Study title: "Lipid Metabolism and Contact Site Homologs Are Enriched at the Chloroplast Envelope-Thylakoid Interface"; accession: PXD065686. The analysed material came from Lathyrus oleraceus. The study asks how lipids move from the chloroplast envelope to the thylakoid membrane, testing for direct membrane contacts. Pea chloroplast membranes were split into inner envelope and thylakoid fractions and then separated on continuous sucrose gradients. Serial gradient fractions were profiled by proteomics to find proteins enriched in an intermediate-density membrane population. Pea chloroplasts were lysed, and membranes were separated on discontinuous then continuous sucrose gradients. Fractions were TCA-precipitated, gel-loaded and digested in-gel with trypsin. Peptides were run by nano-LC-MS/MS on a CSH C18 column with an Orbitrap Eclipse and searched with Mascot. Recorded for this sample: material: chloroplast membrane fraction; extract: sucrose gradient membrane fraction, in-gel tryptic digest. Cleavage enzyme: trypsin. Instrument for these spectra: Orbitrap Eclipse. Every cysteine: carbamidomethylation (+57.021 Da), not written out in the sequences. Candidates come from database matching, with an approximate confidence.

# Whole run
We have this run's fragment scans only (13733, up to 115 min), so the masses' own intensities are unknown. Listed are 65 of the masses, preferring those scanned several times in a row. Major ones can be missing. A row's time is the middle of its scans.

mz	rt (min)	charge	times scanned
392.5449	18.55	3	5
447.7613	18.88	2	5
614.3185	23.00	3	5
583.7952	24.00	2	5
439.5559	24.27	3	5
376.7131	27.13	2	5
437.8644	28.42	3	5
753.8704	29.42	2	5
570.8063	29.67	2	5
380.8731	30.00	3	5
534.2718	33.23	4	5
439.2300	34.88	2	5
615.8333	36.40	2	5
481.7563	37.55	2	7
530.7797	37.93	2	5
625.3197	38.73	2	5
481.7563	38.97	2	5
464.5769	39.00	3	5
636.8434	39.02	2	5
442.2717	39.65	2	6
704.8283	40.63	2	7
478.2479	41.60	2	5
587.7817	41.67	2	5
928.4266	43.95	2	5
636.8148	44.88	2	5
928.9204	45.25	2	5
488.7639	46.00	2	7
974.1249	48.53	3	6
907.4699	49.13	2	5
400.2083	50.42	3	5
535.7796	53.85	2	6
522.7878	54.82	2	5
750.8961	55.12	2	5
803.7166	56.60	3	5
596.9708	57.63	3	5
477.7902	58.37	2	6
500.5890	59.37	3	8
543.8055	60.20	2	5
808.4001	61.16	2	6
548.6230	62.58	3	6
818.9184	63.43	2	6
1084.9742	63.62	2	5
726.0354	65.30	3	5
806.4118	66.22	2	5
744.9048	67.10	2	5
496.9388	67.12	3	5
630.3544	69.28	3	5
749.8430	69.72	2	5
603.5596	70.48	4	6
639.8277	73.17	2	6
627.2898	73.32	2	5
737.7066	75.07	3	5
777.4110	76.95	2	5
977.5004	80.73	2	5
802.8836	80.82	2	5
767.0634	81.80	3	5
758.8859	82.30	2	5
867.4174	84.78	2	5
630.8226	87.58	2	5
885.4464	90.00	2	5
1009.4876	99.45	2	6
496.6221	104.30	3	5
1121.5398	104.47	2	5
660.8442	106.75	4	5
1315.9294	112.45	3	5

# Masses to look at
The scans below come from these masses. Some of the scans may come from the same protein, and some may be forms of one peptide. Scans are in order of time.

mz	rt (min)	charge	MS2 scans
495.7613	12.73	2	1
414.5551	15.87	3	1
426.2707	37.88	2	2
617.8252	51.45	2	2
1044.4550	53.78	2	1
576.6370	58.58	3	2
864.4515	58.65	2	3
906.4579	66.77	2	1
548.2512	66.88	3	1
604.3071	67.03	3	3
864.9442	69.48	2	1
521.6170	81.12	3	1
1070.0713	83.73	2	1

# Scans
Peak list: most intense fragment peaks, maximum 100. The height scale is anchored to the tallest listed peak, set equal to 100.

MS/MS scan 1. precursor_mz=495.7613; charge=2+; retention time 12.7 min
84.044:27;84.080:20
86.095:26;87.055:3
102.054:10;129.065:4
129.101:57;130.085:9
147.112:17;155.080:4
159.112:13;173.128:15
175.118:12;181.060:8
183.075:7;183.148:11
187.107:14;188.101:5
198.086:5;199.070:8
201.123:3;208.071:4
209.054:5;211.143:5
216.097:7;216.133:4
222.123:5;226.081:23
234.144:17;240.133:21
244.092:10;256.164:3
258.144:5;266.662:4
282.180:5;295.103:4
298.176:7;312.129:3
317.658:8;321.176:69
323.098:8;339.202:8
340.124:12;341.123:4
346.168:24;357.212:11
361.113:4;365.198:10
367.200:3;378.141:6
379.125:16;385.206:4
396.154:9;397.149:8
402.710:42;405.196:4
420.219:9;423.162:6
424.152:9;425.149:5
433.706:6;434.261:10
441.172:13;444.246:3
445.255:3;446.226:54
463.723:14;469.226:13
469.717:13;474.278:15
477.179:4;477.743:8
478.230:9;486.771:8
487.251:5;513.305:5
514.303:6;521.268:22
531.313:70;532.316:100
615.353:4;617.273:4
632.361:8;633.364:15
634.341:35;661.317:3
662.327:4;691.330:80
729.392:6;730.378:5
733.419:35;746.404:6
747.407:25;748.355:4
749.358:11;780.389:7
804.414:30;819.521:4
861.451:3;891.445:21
Peptide: VSLGCGNKR
Reliability: 0.98
From: Thylakoid lumenal protein TL20.3, chloroplastic (KIW84_025236, A0A9D4YLC0)
Assignments: y6 691.33 | y8^2 446.23 | y7^2 402.71 | y7 804.41 | L/I immonium 86.10 | y6^2 346.17 | y8 891.45 | internal-SLG-H2O 240.13 | K-NH3 immonium 84.08 | y4 474.28 | b2 187.11 | a2 159.11 | y1 175.12 | b4 357.21 | y5^2 317.66 | b4-H2O 339.20 | b3-H2O 282.18 | internal-SLG 258.14 | p-NH3^2 487.25 | N immonium 87.06
Probable co-eluting peptide: ENNTPISSK (2+, m/z 495.25): y1 147.11 | y2 234.14 | b2 244.09 | y3 321.18 | y4 434.26 | y5 531.31 | y6 632.36 | y7 746.40

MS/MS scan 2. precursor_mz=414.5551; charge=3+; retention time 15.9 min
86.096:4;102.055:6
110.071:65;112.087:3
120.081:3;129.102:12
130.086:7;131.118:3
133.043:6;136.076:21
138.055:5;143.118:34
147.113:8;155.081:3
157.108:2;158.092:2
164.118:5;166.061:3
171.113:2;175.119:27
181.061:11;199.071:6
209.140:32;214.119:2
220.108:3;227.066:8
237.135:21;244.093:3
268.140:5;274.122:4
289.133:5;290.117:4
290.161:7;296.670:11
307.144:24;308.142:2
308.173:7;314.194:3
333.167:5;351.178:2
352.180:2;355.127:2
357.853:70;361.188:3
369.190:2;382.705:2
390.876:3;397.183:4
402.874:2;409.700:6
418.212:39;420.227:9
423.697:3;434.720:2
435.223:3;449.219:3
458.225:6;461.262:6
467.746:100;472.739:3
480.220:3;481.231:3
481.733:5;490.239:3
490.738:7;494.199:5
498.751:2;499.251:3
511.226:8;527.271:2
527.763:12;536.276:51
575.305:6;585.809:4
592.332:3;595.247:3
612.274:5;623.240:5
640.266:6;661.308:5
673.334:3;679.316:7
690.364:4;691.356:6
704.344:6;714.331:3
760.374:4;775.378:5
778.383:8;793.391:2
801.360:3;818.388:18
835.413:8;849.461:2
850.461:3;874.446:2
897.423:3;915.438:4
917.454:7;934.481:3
Peptide: AVHVNENFRR
Reliability: 0.99
From: Thylakoid lumenal protein TL20.3, chloroplastic (KIW84_025236, A0A9D4YLC0)
Assignments: y7^2 467.75 | y8^3 357.85 | H immonium 110.07 | y8^2 536.28 | y6^2 418.21 | a2 143.12 | internal-VH-CO 209.14 | y1 175.12 | internal-VH 237.14 | y6-NH3 818.39 | y8-NH3^2 527.76 | y4^2 296.67 | y6 835.41 | b3 308.17 | b3-H2O 290.16 | y7-NH3 917.45 | y3-NH3 461.26 | y4-NH3 575.31 | y5-NH3 704.34 | y6-NH3^2 409.70 | E immonium 102.06 | y9^2 585.81 | R-NH3 immonium 112.09 | internal-NE 244.09 | y5^2 361.19 | internal-HVNE 480.22 | y7 934.48 | y2-NH3 314.19 | y9^3 390.88 | F immonium 120.08 | y4 592.33 | b2 171.11 | y1-NH3 158.09 | y1-H2O 157.11 | y8-H2O^2 527.27 | internal-HVN 351.18 | internal-VN 214.12

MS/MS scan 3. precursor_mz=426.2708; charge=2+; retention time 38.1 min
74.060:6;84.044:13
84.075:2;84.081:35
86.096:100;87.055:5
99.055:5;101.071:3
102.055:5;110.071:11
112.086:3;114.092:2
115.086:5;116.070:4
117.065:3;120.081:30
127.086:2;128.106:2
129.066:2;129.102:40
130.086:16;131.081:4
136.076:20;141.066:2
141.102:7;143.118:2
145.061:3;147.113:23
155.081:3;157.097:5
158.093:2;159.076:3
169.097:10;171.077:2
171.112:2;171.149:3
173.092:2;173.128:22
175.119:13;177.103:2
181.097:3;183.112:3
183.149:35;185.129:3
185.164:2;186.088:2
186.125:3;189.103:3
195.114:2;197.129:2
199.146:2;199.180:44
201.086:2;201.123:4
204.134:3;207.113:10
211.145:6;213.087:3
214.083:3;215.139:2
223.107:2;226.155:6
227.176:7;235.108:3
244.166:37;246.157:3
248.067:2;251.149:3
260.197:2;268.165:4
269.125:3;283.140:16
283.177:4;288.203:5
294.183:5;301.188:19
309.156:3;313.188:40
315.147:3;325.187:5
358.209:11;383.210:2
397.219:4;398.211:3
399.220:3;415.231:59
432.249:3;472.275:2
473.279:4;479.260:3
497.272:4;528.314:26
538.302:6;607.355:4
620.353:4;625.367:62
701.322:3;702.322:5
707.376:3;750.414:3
Peptide: ILPIGGPGK
Reliability: 0.99
From: Divinyl chlorophyllide a 8-vinyl-reductase, chloroplastic (KIW84_015046, A0A9D5H074)
Assignments: L/I immonium 86.10 | y7 625.37 | y5 415.23 | a2 199.18 | y7^2 313.19 | y1-H2O 129.10 | K-NH3 immonium 84.08 | internal-LP-CO 183.15 | y6 528.31 | y1 147.11 | y3 301.19 | y1-NH3 130.09 | y4 358.21 | b2 227.18 | internal-LP 211.15 | internal-PIGG 325.19 | y3-H2O 283.18 | internal-PIG 268.17 | y2 204.13 | internal-GGPG 269.13 | internal-PIGGPG 479.26 | y2-H2O 186.13 | internal-GP 155.08 | internal-GP-CO 127.09 | internal-IG-CO 143.12 | internal-IG 171.11

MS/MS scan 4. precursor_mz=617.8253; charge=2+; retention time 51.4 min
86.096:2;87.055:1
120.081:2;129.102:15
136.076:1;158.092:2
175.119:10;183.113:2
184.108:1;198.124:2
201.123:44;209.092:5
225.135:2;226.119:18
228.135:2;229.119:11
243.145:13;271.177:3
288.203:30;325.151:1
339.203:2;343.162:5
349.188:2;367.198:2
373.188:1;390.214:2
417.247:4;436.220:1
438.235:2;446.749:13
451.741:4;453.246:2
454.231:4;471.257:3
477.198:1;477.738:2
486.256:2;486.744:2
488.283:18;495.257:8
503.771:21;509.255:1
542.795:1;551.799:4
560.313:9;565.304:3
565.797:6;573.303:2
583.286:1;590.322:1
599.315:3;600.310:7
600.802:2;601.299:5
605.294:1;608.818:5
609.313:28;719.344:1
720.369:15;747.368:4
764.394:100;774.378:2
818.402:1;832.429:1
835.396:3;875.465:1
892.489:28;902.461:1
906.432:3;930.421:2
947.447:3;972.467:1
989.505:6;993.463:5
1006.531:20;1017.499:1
Peptide: DLNKFEAEIR
Reliability: 0.99
From: Thylakoid lumenal protein TL20.3, chloroplastic (KIW84_025236, A0A9D4YLC0)
Assignments: y6 764.39 | a2 201.12 | y2 288.20 | y7 892.49 | p-NH3^2 609.31 | y8^2 503.77 | y8 1006.53 | y4 488.28 | internal-NK 243.15 | y7^2 446.75 | b2 229.12 | y1 175.12 | y9^2 560.31 | y8-NH3^2 495.26 | b5-H2O 600.31 | y8-NH3 989.51 | p-H2O^2 608.82 | b3 343.16 | b5-NH3 601.30 | y9-NH3^2 551.80 | b6 747.37 | b4-NH3 454.23 | y3 417.25 | y5-H2O 599.32 | b8 947.45 | b4 471.26 | y2-NH3 271.18 | L/I immonium 86.10 | y7-NH3^2 438.24 | internal-NKF 390.21 | b8-NH3 930.42 | b4-H2O 453.25 | F immonium 120.08 | y1-NH3 158.09 | internal-LN 228.14 | internal-FEAE 477.20 | N immonium 87.06 | y7-NH3 875.47 | b3-H2O 325.15 | b7 818.40

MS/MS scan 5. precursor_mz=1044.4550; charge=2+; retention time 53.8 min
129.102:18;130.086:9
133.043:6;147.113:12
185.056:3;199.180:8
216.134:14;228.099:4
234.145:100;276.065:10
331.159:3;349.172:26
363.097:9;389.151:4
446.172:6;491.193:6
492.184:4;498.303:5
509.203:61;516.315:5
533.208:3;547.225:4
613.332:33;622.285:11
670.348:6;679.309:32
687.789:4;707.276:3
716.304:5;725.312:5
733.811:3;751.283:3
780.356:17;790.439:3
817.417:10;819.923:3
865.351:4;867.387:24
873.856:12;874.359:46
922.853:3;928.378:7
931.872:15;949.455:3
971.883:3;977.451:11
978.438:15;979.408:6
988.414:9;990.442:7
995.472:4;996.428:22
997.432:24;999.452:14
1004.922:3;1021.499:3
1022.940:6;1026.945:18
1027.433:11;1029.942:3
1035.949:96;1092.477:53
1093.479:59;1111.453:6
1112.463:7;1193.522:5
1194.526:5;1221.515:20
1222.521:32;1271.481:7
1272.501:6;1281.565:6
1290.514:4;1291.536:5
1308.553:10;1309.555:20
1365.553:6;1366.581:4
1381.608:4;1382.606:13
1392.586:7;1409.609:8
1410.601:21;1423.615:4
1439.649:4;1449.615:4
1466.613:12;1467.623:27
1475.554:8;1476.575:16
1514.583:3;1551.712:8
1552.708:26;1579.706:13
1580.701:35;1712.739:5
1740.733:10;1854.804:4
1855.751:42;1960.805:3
Peptide: LLDRDGFCDESTGLCDSK
Reliability: 0.99
From: Thylakoid lumenal protein TL20.3, chloroplastic (KIW84_025236, A0A9D4YLC0)
Assignments: y2 234.15 | p-NH3^2 1035.95 | y4 509.20 | b9 M+1 1093.48 | b9 1092.48 | b5 613.33 | y6 679.31 | y3 349.17 | y9 M+1 997.43 | y8 867.39 | y9 996.43 | b10 1221.52 | y1-H2O 129.10 | y7 780.36 | y2-H2O 216.13 | b14 1579.71 | y15^2 873.86 | b13 1466.61 | y1 147.11 | b8 977.45 | y5 622.29 | internal-CD 276.07 | b11 1308.55 | b7 817.42 | y1-NH3 130.09 | internal-CDS 363.10 | b12 1409.61 | a14 1551.71 | a2 199.18 | y11 1271.48 | b12-NH3 1392.59 | y10 M+1 1112.46 | y9-NH3 979.41 | b6 670.35 | C(cam) immonium 133.04 | y10 1111.45 | y4-H2O 491.19 | internal-GLCD 446.17 | b11-NH3 1291.54 | a10 M+1 1194.53 | b4 498.30 | a10 1193.52 | a12 1381.61 | y15-NH3^2 865.35 | y10-H2O^2 547.23 | internal-LCD 389.15 | y3-H2O 331.16 | y16-NH3^2 922.85 | a8 949.46 | b13^2 733.81

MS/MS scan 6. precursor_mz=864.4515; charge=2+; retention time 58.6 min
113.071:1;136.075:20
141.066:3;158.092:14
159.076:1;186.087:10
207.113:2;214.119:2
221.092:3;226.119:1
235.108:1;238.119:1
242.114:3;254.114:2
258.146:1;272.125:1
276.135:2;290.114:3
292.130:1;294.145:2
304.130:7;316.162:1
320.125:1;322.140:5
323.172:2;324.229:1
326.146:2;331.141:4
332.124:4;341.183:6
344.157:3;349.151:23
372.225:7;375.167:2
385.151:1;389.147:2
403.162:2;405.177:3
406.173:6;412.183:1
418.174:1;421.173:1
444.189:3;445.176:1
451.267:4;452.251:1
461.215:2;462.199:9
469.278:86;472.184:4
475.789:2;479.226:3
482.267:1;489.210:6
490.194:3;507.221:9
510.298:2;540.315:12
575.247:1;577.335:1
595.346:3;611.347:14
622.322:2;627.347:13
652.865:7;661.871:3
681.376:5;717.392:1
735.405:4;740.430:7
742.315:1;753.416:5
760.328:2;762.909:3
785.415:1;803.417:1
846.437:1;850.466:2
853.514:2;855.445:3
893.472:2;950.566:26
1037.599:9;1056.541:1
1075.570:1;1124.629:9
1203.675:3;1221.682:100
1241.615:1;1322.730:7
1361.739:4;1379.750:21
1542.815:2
Peptide: NAYGTPSSPLLSAPPQK
Reliability: 0.99
From: Thylakoid lumenal protein TL20.3, chloroplastic (KIW84_025236, A0A9D4YLC0)
Assignments: y12 1221.68 | y4 469.28 | y9 950.57 | b3 349.15 | y14 1379.75 | Y immonium 136.08 | a2 158.09 | y12^2 611.35 | y6 627.35 | y5 540.32 | b2 186.09 | y10 1037.60 | y11 1124.63 | b5 507.22 | y7 740.43 | y13-H2O^2 652.87 | internal-YGT-H2O 304.13 | y13 1322.73 | y3 372.23 | b5-H2O 489.21 | b4 406.17 | internal-YGT 322.14 | y14-H2O^2 681.38 | y14-H2O 1361.74 | b3-NH3 332.12 | b3-H2O 331.14 | y4-H2O 451.27 | b5-NH3 490.19 | internal-GT-H2O 141.07 | a5 479.23 | y12-H2O 1203.68 | internal-PSSPLL 595.35 | internal-YG 221.09 | p-H2O^2 855.45 | y15-H2O^2 762.91 | y13^2 661.87 | y15 1542.82 | internal-PSS-H2O 254.11 | internal-PPQ 323.17 | y10-H2O^2 510.30 | b8-H2O 760.33 | b4-NH3 389.15 | internal-AY-CO 207.11 | y9^2 475.79 | y8 853.51 | internal-GT 159.08 | b13-H2O 1241.62 | y2-NH3 258.15 | internal-PSS 272.13 | internal-PQ 226.12 | internal-AY 235.11 | internal-PLL 324.23 | y4-NH3 452.25 | internal-AYG 292.13

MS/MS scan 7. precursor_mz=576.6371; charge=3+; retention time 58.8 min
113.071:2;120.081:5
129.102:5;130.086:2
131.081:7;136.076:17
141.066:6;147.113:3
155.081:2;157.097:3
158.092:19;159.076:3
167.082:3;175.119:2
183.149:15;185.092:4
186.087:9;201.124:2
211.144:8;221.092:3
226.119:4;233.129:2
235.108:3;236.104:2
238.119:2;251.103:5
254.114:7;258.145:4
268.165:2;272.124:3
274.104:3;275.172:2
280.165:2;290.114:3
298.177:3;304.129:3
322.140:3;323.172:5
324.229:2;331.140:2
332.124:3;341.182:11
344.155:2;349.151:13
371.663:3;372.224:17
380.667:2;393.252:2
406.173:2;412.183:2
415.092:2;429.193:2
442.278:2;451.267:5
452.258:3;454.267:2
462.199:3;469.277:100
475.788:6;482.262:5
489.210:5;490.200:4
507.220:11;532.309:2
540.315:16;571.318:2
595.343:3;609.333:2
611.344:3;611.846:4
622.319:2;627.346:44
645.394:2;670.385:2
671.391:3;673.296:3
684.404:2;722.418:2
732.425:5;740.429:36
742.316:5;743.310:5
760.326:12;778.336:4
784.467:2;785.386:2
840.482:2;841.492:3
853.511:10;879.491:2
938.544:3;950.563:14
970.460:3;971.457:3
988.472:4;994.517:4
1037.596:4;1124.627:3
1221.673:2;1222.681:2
Same neutral mass as scan 6, at another charge and at about the same time. The peaks in common include that scan's y7, y8, y9, y9^2, y10, y11, y12 and y12^2.
Peptide: NAYGTPSSPLLSAPPQK
Reliability: 0.99
From: Thylakoid lumenal protein TL20.3, chloroplastic (KIW84_025236, A0A9D4YLC0)
Assignments: y4 469.28 | y6 627.35 | y7 740.43 | a2 158.09 | Y immonium 136.08 | y3 372.22 | y5 540.32 | internal-PL-CO 183.15 | y9 950.56 | b3 349.15 | b8-H2O 760.33 | b5 507.22 | y8 853.51 | b2 186.09 | internal-PL 211.14 | internal-PSS-H2O 254.11 | y9^2 475.79 | internal-PPQ 323.17 | b5-H2O 489.21 | internal-PSSPL 482.26 | y4-H2O 451.27 | y1-H2O 129.10 | b10 988.47 | internal-PQ 226.12 | b8 778.34 | internal-PS 185.09 | y12^2 M+1 611.85 | y2-NH3 258.15 | y10 1037.60 | internal-PSS 272.12 | y1 147.11 | b7-H2O 673.30 | b10-H2O M+1 971.46 | y12^2 611.34 | internal-YGT-H2O 304.13 | internal-YGT 322.14 | internal-YG 221.09 | internal-PS-CO 157.10 | b10-H2O 970.46 | internal-AY 235.11 | y11 1124.63 | internal-PS-H2O 167.08 | b3-NH3 332.12 | internal-SPL 298.18 | internal-PSSPLL 595.34 | y12 M+1 1222.68 | y1-NH3 130.09 | y12 1221.67 | internal-PLL 324.23 | internal-SPL-H2O 280.17 | internal-LS 201.12 | b4 406.17 | y6-H2O 609.33 | y2 275.17 | b3-H2O 331.14 | y7-H2O 722.42
Probable co-eluting peptide: SADFSLANVTK (2+, m/z 576.80): b2 159.08 | b3 274.10 | y5 532.31 | y6 645.39 | y7 732.43 | y8 879.49 | y9 994.52

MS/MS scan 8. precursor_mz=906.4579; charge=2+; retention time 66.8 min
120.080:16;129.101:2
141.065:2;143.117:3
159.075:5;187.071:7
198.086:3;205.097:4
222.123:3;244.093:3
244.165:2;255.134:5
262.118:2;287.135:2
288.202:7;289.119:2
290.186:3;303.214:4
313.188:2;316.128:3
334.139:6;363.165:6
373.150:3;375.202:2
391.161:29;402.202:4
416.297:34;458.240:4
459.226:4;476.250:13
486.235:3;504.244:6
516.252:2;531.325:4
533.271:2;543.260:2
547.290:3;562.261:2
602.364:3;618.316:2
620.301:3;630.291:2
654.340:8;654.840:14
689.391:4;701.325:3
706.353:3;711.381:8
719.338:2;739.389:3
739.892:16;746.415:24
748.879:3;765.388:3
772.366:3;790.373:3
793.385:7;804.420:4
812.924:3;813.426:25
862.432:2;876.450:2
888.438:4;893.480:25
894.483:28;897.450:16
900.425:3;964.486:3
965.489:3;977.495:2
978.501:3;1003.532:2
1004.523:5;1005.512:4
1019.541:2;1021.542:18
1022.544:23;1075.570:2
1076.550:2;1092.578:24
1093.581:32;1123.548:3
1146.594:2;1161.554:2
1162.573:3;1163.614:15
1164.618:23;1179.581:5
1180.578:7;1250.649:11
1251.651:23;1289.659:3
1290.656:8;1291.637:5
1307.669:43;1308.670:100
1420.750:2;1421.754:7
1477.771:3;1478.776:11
Peptide: GEFGIGSAAQFGSADLRK picked at isotope +1
Reliability: 0.99
From: Thylakoid lumenal protein TL20.3, chloroplastic (KIW84_025236, A0A9D4YLC0)
Assignments: y13 M+1 1308.67 | y13 1307.67 | y3 416.30 | y10 M+1 1093.58 | b4 391.16 | y8 M+1 894.48 | y16^2 M+1 813.43 | y8 893.48 | y10 1092.58 | y7 746.42 | y12 M+1 1251.65 | y11 M+1 1164.62 | y9 M+1 1022.54 | y9 1021.54 | p-NH3^2 897.45 | y15^2 M+1 739.89 | F immonium 120.08 | y11 1163.61 | y13^2 M+1 654.84 | a5 476.25 | y15 M+1 1478.78 | y12 1250.65 | y13^2 654.34 | y13-H2O M+1 1290.66 | y14 M+1 1421.75 | b2 187.07 | b3 334.14 | a4 363.17 | b5 504.24 | a2 159.08 | y9-NH3 1004.52 | y16-NH3^2 804.42 | y2 303.21 | y6 689.39 | internal-FG 205.10 | y4 531.33 | y15^2 739.39 | b9-H2O 772.37 | b9 790.37 | y15 1477.77 | b8-H2O 701.33 | y5 602.36 | y16^2 812.92 | b4-H2O 373.15 | b10-H2O 900.43 | b5-H2O 486.24 | y13-H2O 1289.66 | b3-H2O 316.13 | b8 719.34 | internal-GSAA 287.14 | y1-H2O 129.10 | b7-H2O 630.29 | y9-H2O 1003.53 | internal-FGIG 375.20 | y8-NH3 876.45 | b6-H2O 543.26 | y11-NH3 1146.59 | y14 1420.75

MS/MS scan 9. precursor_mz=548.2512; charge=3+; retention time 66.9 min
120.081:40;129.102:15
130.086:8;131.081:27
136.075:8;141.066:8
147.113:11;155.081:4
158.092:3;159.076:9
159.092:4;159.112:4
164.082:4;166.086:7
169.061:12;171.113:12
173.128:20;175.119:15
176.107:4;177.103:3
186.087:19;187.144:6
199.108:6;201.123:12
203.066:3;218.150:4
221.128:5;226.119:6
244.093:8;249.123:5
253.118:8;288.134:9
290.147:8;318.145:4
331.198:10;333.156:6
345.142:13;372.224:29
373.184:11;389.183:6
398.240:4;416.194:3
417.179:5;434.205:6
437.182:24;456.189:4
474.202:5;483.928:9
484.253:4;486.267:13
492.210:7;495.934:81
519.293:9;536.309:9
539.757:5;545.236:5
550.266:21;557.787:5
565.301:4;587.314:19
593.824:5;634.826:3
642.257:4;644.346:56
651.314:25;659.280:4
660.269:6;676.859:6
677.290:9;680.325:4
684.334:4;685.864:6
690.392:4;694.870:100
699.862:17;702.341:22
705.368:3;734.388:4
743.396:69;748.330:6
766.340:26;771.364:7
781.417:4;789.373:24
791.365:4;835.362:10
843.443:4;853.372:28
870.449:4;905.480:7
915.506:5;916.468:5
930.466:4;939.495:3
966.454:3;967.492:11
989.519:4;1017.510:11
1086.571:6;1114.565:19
Peptide: ANFTGADLSDTLM(ox)DR
Reliability: 0.99
From: Thylakoid lumenal protein TL20.3, chloroplastic (KIW84_025236, A0A9D4YLC0)
Assignments: F immonium 120.08 | y7 853.37 | y6 766.34 | y5 651.31 | y3 437.18 | y7-CH4SO 789.37 | y6-CH4SO 702.34 | y4 550.27 | y5-CH4SO 587.31 | b2 186.09 | y1 175.12 | y4-CH4SO 486.27 | internal-TGAD 345.14 | b2-NH3 169.06 | y3-CH4SO 373.18 | y7-H2O 835.36 | b7 677.29 | internal-GAD 244.09 | y2 290.15 | b3 333.16 | b7-NH3 660.27 | b4 434.21 | y6-H2O 748.33 | b5-NH3 474.20 | b4-NH3 417.18 | b6-NH3 545.24 | b7-H2O 659.28 | a2 158.09 | b4-H2O 416.19 | y8 966.45
Probable co-eluting peptide: SAPTTDRPLWFPGAK (3+, m/z 548.62): y1 147.11 | b2 159.08 | y2 218.15 | y4 372.22 | y5 519.29 | y6 705.37 | y8 915.51 | b9 939.50

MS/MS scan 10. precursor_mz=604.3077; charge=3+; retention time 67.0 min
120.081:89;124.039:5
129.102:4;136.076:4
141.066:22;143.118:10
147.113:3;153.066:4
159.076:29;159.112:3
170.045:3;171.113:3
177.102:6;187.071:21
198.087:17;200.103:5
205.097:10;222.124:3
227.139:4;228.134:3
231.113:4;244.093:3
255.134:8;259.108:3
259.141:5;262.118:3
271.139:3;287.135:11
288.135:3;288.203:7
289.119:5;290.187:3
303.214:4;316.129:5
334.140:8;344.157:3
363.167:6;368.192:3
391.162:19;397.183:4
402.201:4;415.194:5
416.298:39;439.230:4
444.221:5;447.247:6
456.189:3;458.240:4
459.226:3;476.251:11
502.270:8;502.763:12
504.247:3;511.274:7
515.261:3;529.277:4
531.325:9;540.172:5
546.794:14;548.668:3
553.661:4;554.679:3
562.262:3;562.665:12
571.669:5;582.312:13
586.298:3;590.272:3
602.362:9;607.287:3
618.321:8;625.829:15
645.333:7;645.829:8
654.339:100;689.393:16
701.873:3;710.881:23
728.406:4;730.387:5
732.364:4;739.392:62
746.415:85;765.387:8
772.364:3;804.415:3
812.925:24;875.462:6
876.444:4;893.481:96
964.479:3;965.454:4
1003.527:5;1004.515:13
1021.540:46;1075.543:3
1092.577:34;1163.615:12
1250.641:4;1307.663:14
Peptide: GEFGIGSAAQFGSADLRK
Reliability: 0.99
From: Thylakoid lumenal protein TL20.3, chloroplastic (KIW84_025236, A0A9D4YLC0)
Assignments: y13^2 654.34 | y8 893.48 | F immonium 120.08 | y7 746.42 | y15^2 739.39 | y9 1021.54 | y3 416.30 | y10 1092.58 | a2 159.08 | y16^2 812.93 | y14^2 710.88 | b2 187.07 | b4 391.16 | y6 689.39 | y12^2 625.83 | y13 1307.66 | y10^2 546.79 | y11^2 582.31 | y9-NH3 1004.52 | y9-NH3^2 502.76 | y11 1163.62 | internal-GSAA 287.14 | a5 476.25 | internal-GI-CO 143.12 | internal-FG 205.10 | y4 531.33 | y5 602.36 | y13-NH3^2 645.83 | y9-H2O^2 502.27 | b3 334.14 | y13-H2O^2 645.33 | y9^2 511.27 | y8^2 447.25 | a4 363.17 | internal-FG-CO 177.10 | internal-AQ 200.10 | y15-H2O^2 730.39 | b3-H2O 316.13 | y9-H2O 1003.53 | y12 1250.64 | y1-H2O 129.10 | y2 303.21 | y7-H2O 728.41 | y1 147.11 | internal-AAQ 271.14 | y16-NH3^2 804.42 | y14-H2O^2 701.87 | internal-GIG 228.13 | internal-GI 171.11 | b9-H2O 772.36 | b5 504.25

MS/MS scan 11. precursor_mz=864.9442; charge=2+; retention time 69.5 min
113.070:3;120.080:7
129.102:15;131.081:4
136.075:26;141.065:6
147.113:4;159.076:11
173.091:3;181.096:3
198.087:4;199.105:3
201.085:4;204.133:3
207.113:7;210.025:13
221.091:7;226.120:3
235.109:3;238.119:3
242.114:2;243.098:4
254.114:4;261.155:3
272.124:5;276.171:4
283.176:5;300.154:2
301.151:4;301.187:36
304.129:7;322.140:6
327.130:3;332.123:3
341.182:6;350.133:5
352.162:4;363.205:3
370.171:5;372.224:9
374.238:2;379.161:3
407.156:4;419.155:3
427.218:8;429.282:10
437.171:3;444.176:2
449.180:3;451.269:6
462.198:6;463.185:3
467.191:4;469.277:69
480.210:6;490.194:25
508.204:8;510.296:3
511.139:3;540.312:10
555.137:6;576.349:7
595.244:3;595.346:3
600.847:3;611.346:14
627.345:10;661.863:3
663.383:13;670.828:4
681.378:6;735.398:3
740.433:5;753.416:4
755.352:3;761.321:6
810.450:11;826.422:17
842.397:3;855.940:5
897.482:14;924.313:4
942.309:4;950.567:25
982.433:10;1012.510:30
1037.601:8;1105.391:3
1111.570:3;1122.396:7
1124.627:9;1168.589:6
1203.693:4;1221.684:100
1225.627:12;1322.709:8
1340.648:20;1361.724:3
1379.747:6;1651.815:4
Compared with scan 7, this peptide measures about 0.98 Da heavier. Shared peaks include scan 7's y5, y6, y7, y9, y10, y11, y12 and y12^2. Moved by the same mass: that scan's b3 to 350.13, b4 to 407.16, b5 to 508.20.
Peptide: N(deam)AYGTPSSPLLSAPPQK
Reliability: 0.98
From: Thylakoid lumenal protein TL20.3, chloroplastic (KIW84_025236, A0A9D4YLC0)
Assignments: y12 1221.68 | y4 469.28 | Y immonium 136.08 | b5-H2O 490.19 | y9 950.57 | b14-NH3 1340.65 | y1-H2O 129.10 | y12^2 611.35 | a2 159.08 | y6 627.35 | y5 540.31 | y11 1124.63 | y3 372.22 | y10 1037.60 | b5 508.20 | internal-AY-CO 207.11 | internal-YG 221.09 | y14 1379.75 | a3 322.14 | y4-H2O 451.27 | y14-H2O^2 681.38 | a5 480.21 | b3 350.13 | y7 740.43 | internal-PSS 272.12 | p-H2O^2 855.94 | y1 147.11 | internal-PSS-H2O 254.11 | b4 407.16 | a4 379.16 | internal-AY 235.11 | y10-H2O^2 510.30 | b3-H2O 332.12 | y13^2 661.86 | internal-PSSPLL 595.35 | internal-PQ 226.12

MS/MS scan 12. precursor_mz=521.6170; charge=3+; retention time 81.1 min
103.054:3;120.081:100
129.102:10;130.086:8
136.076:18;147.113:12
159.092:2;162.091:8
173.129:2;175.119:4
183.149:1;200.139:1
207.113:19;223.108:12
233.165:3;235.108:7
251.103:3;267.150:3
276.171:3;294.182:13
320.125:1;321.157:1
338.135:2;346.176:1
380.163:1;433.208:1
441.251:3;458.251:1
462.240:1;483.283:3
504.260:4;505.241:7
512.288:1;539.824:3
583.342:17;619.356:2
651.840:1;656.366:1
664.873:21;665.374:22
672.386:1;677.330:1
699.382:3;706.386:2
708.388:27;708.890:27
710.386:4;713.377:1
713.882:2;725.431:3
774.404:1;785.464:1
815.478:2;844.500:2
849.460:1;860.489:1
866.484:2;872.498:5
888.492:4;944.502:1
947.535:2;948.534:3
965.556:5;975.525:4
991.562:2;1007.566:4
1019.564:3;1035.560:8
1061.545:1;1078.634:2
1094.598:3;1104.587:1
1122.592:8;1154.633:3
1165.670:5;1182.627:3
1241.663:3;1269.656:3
Peptide: FSYSIVRPTAFFK
Reliability: 0.99
From: Divinyl chlorophyllide a 8-vinyl-reductase, chloroplastic (KIW84_015046, A0A9D5H074)
Assignments: F immonium 120.08 | y12^2 M+1 708.89 | y12^2 708.39 | y11^2 M+1 665.37 | y11^2 664.87 | a2 207.11 | Y immonium 136.08 | y10^2 583.34 | y2 294.18 | y1 147.11 | internal-SY-CO 223.11 | y1-H2O 129.10 | y1-NH3 130.09 | b10 1122.59 | b2 235.11 | y10 1165.67 | y8 965.56 | y6 710.39 | y9^2 539.82 | b11 1269.66 | internal-SY 251.10 | a10 1094.60 | y8^2 483.28 | y3 441.25 | a11 1241.66 | y12-H2O^2 699.38 | y2-H2O 276.17 | y8-NH3 948.53 | y7 866.48 | y9 1078.63 | internal-SYS 338.14 | internal-SYS-H2O 320.13 | y7-NH3 849.46 | y11-NH3^2 656.37 | y4 512.29 | b3-H2O 380.16 | b10-H2O 1104.59

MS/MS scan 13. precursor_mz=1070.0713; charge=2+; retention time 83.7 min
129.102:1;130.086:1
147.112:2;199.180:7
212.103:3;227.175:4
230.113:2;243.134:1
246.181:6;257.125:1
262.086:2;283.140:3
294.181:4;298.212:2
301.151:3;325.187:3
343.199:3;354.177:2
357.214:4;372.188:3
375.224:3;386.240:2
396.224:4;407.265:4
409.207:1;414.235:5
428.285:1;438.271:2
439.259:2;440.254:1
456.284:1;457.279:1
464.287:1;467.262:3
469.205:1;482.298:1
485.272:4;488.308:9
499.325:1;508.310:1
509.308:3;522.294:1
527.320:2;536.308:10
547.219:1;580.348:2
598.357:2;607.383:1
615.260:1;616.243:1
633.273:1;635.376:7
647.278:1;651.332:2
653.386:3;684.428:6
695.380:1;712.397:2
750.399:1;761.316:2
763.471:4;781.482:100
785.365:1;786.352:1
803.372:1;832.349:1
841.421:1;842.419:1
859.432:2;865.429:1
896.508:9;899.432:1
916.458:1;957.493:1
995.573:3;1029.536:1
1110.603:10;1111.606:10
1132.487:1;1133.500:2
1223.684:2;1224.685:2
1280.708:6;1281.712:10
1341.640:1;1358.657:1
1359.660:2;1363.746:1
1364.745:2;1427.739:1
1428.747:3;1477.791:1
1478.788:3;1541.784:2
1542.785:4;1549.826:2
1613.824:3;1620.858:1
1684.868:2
Peptide: IIAGTAANM(ox)GIDVDPPVLEVK
Reliability: 0.99
From: Large ribosomal subunit protein uL11c (KIW84_053169, A0A9D5AIF5)
Assignments: y7 781.48 | y10 M+1 1111.61 | y12 M+1 1281.71 | internal-PPVLE 536.31 | y10 1110.60 | y4 488.31 | y8 896.51 | internal-PPVLEV 635.38 | a2 199.18 | y12 1280.71 | y2 246.18 | y6 684.43 | b2 227.18 | y3-H2O 357.21 | internal-PPV 294.18 | internal-PPVL 407.27 | y7-H2O 763.47 | y3 375.22 | y9 995.57 | b6-H2O 509.31 | internal-AGTA 301.15 | internal-AGT-H2O 212.10 | internal-IAGT 343.20 | y1 147.11 | y11 M+1 1224.69 | b5-H2O 438.27 | internal-AGT 230.11 | b6 527.32 | y14 1541.78 | b7-H2O 580.35 | b9 859.43 | y11 1223.68 | b3 298.21 | b8 712.40 | b7 598.36 | internal-NM(ox) 262.09 | y14-CH4SO 1477.79 | b10 916.46 | a6 499.33 | y1-H2O 129.10 | y13 1427.74 | b10-NH3 899.43 | b14 1358.66 | b5 456.28 | b9-H2O 841.42 | internal-LE 243.13 | internal-VDPP 409.21 | y1-NH3 130.09 | y13-CH4SO 1363.75 | b14-NH3 1341.64 | a5 428.29 | b11 1029.54 | internal-AAN 257.13

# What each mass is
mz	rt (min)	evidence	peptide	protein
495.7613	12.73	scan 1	VSLGCGNKR	Thylakoid lumenal protein TL20.3, chloroplastic (A0A9D4YLC0)
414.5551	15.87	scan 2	AVHVNENFRR	Thylakoid lumenal protein TL20.3, chloroplastic (A0A9D4YLC0)
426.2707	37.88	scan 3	ILPIGGPGK	Divinyl chlorophyllide a 8-vinyl-reductase, chloroplastic (A0A9D5H074)
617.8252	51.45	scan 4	DLNKFEAEIR	Thylakoid lumenal protein TL20.3, chloroplastic (A0A9D4YLC0)
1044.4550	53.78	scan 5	LLDRDGFCDESTGLCDSK	Thylakoid lumenal protein TL20.3, chloroplastic (A0A9D4YLC0)
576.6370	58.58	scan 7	NAYGTPSSPLLSAPPQK	Thylakoid lumenal protein TL20.3, chloroplastic (A0A9D4YLC0)
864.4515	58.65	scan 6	NAYGTPSSPLLSAPPQK	Thylakoid lumenal protein TL20.3, chloroplastic (A0A9D4YLC0)
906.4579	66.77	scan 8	GEFGIGSAAQFGSADLRK picked at isotope +1	Thylakoid lumenal protein TL20.3, chloroplastic (A0A9D4YLC0)
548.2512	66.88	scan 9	ANFTGADLSDTLM(ox)DR	Thylakoid lumenal protein TL20.3, chloroplastic (A0A9D4YLC0)
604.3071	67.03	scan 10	GEFGIGSAAQFGSADLRK	Thylakoid lumenal protein TL20.3, chloroplastic (A0A9D4YLC0)
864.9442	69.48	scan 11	N(deam)AYGTPSSPLLSAPPQK	Thylakoid lumenal protein TL20.3, chloroplastic (A0A9D4YLC0)
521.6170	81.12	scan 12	FSYSIVRPTAFFK	Divinyl chlorophyllide a 8-vinyl-reductase, chloroplastic (A0A9D5H074)
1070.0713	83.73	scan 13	IIAGTAANM(ox)GIDVDPPVLEVK	Large ribosomal subunit protein uL11c (A0A9D5AIF5)

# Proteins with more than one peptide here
- Scans 1, 2, 4, 5, 6, 7, 8, 9, 10 and 11: 7 peptides of Thylakoid lumenal protein TL20.3, chloroplastic (KIW84_025236, A0A9D4YLC0). These scans cover residues 72-109, 140-154, 217-225 and 227-261 of its 261 residues.
- Scans 3 and 12: 2 peptides of Divinyl chlorophyllide a 8-vinyl-reductase, chloroplastic (KIW84_015046, A0A9D5H074). These scans cover residues 285-297 and 348-356 of its 477 residues.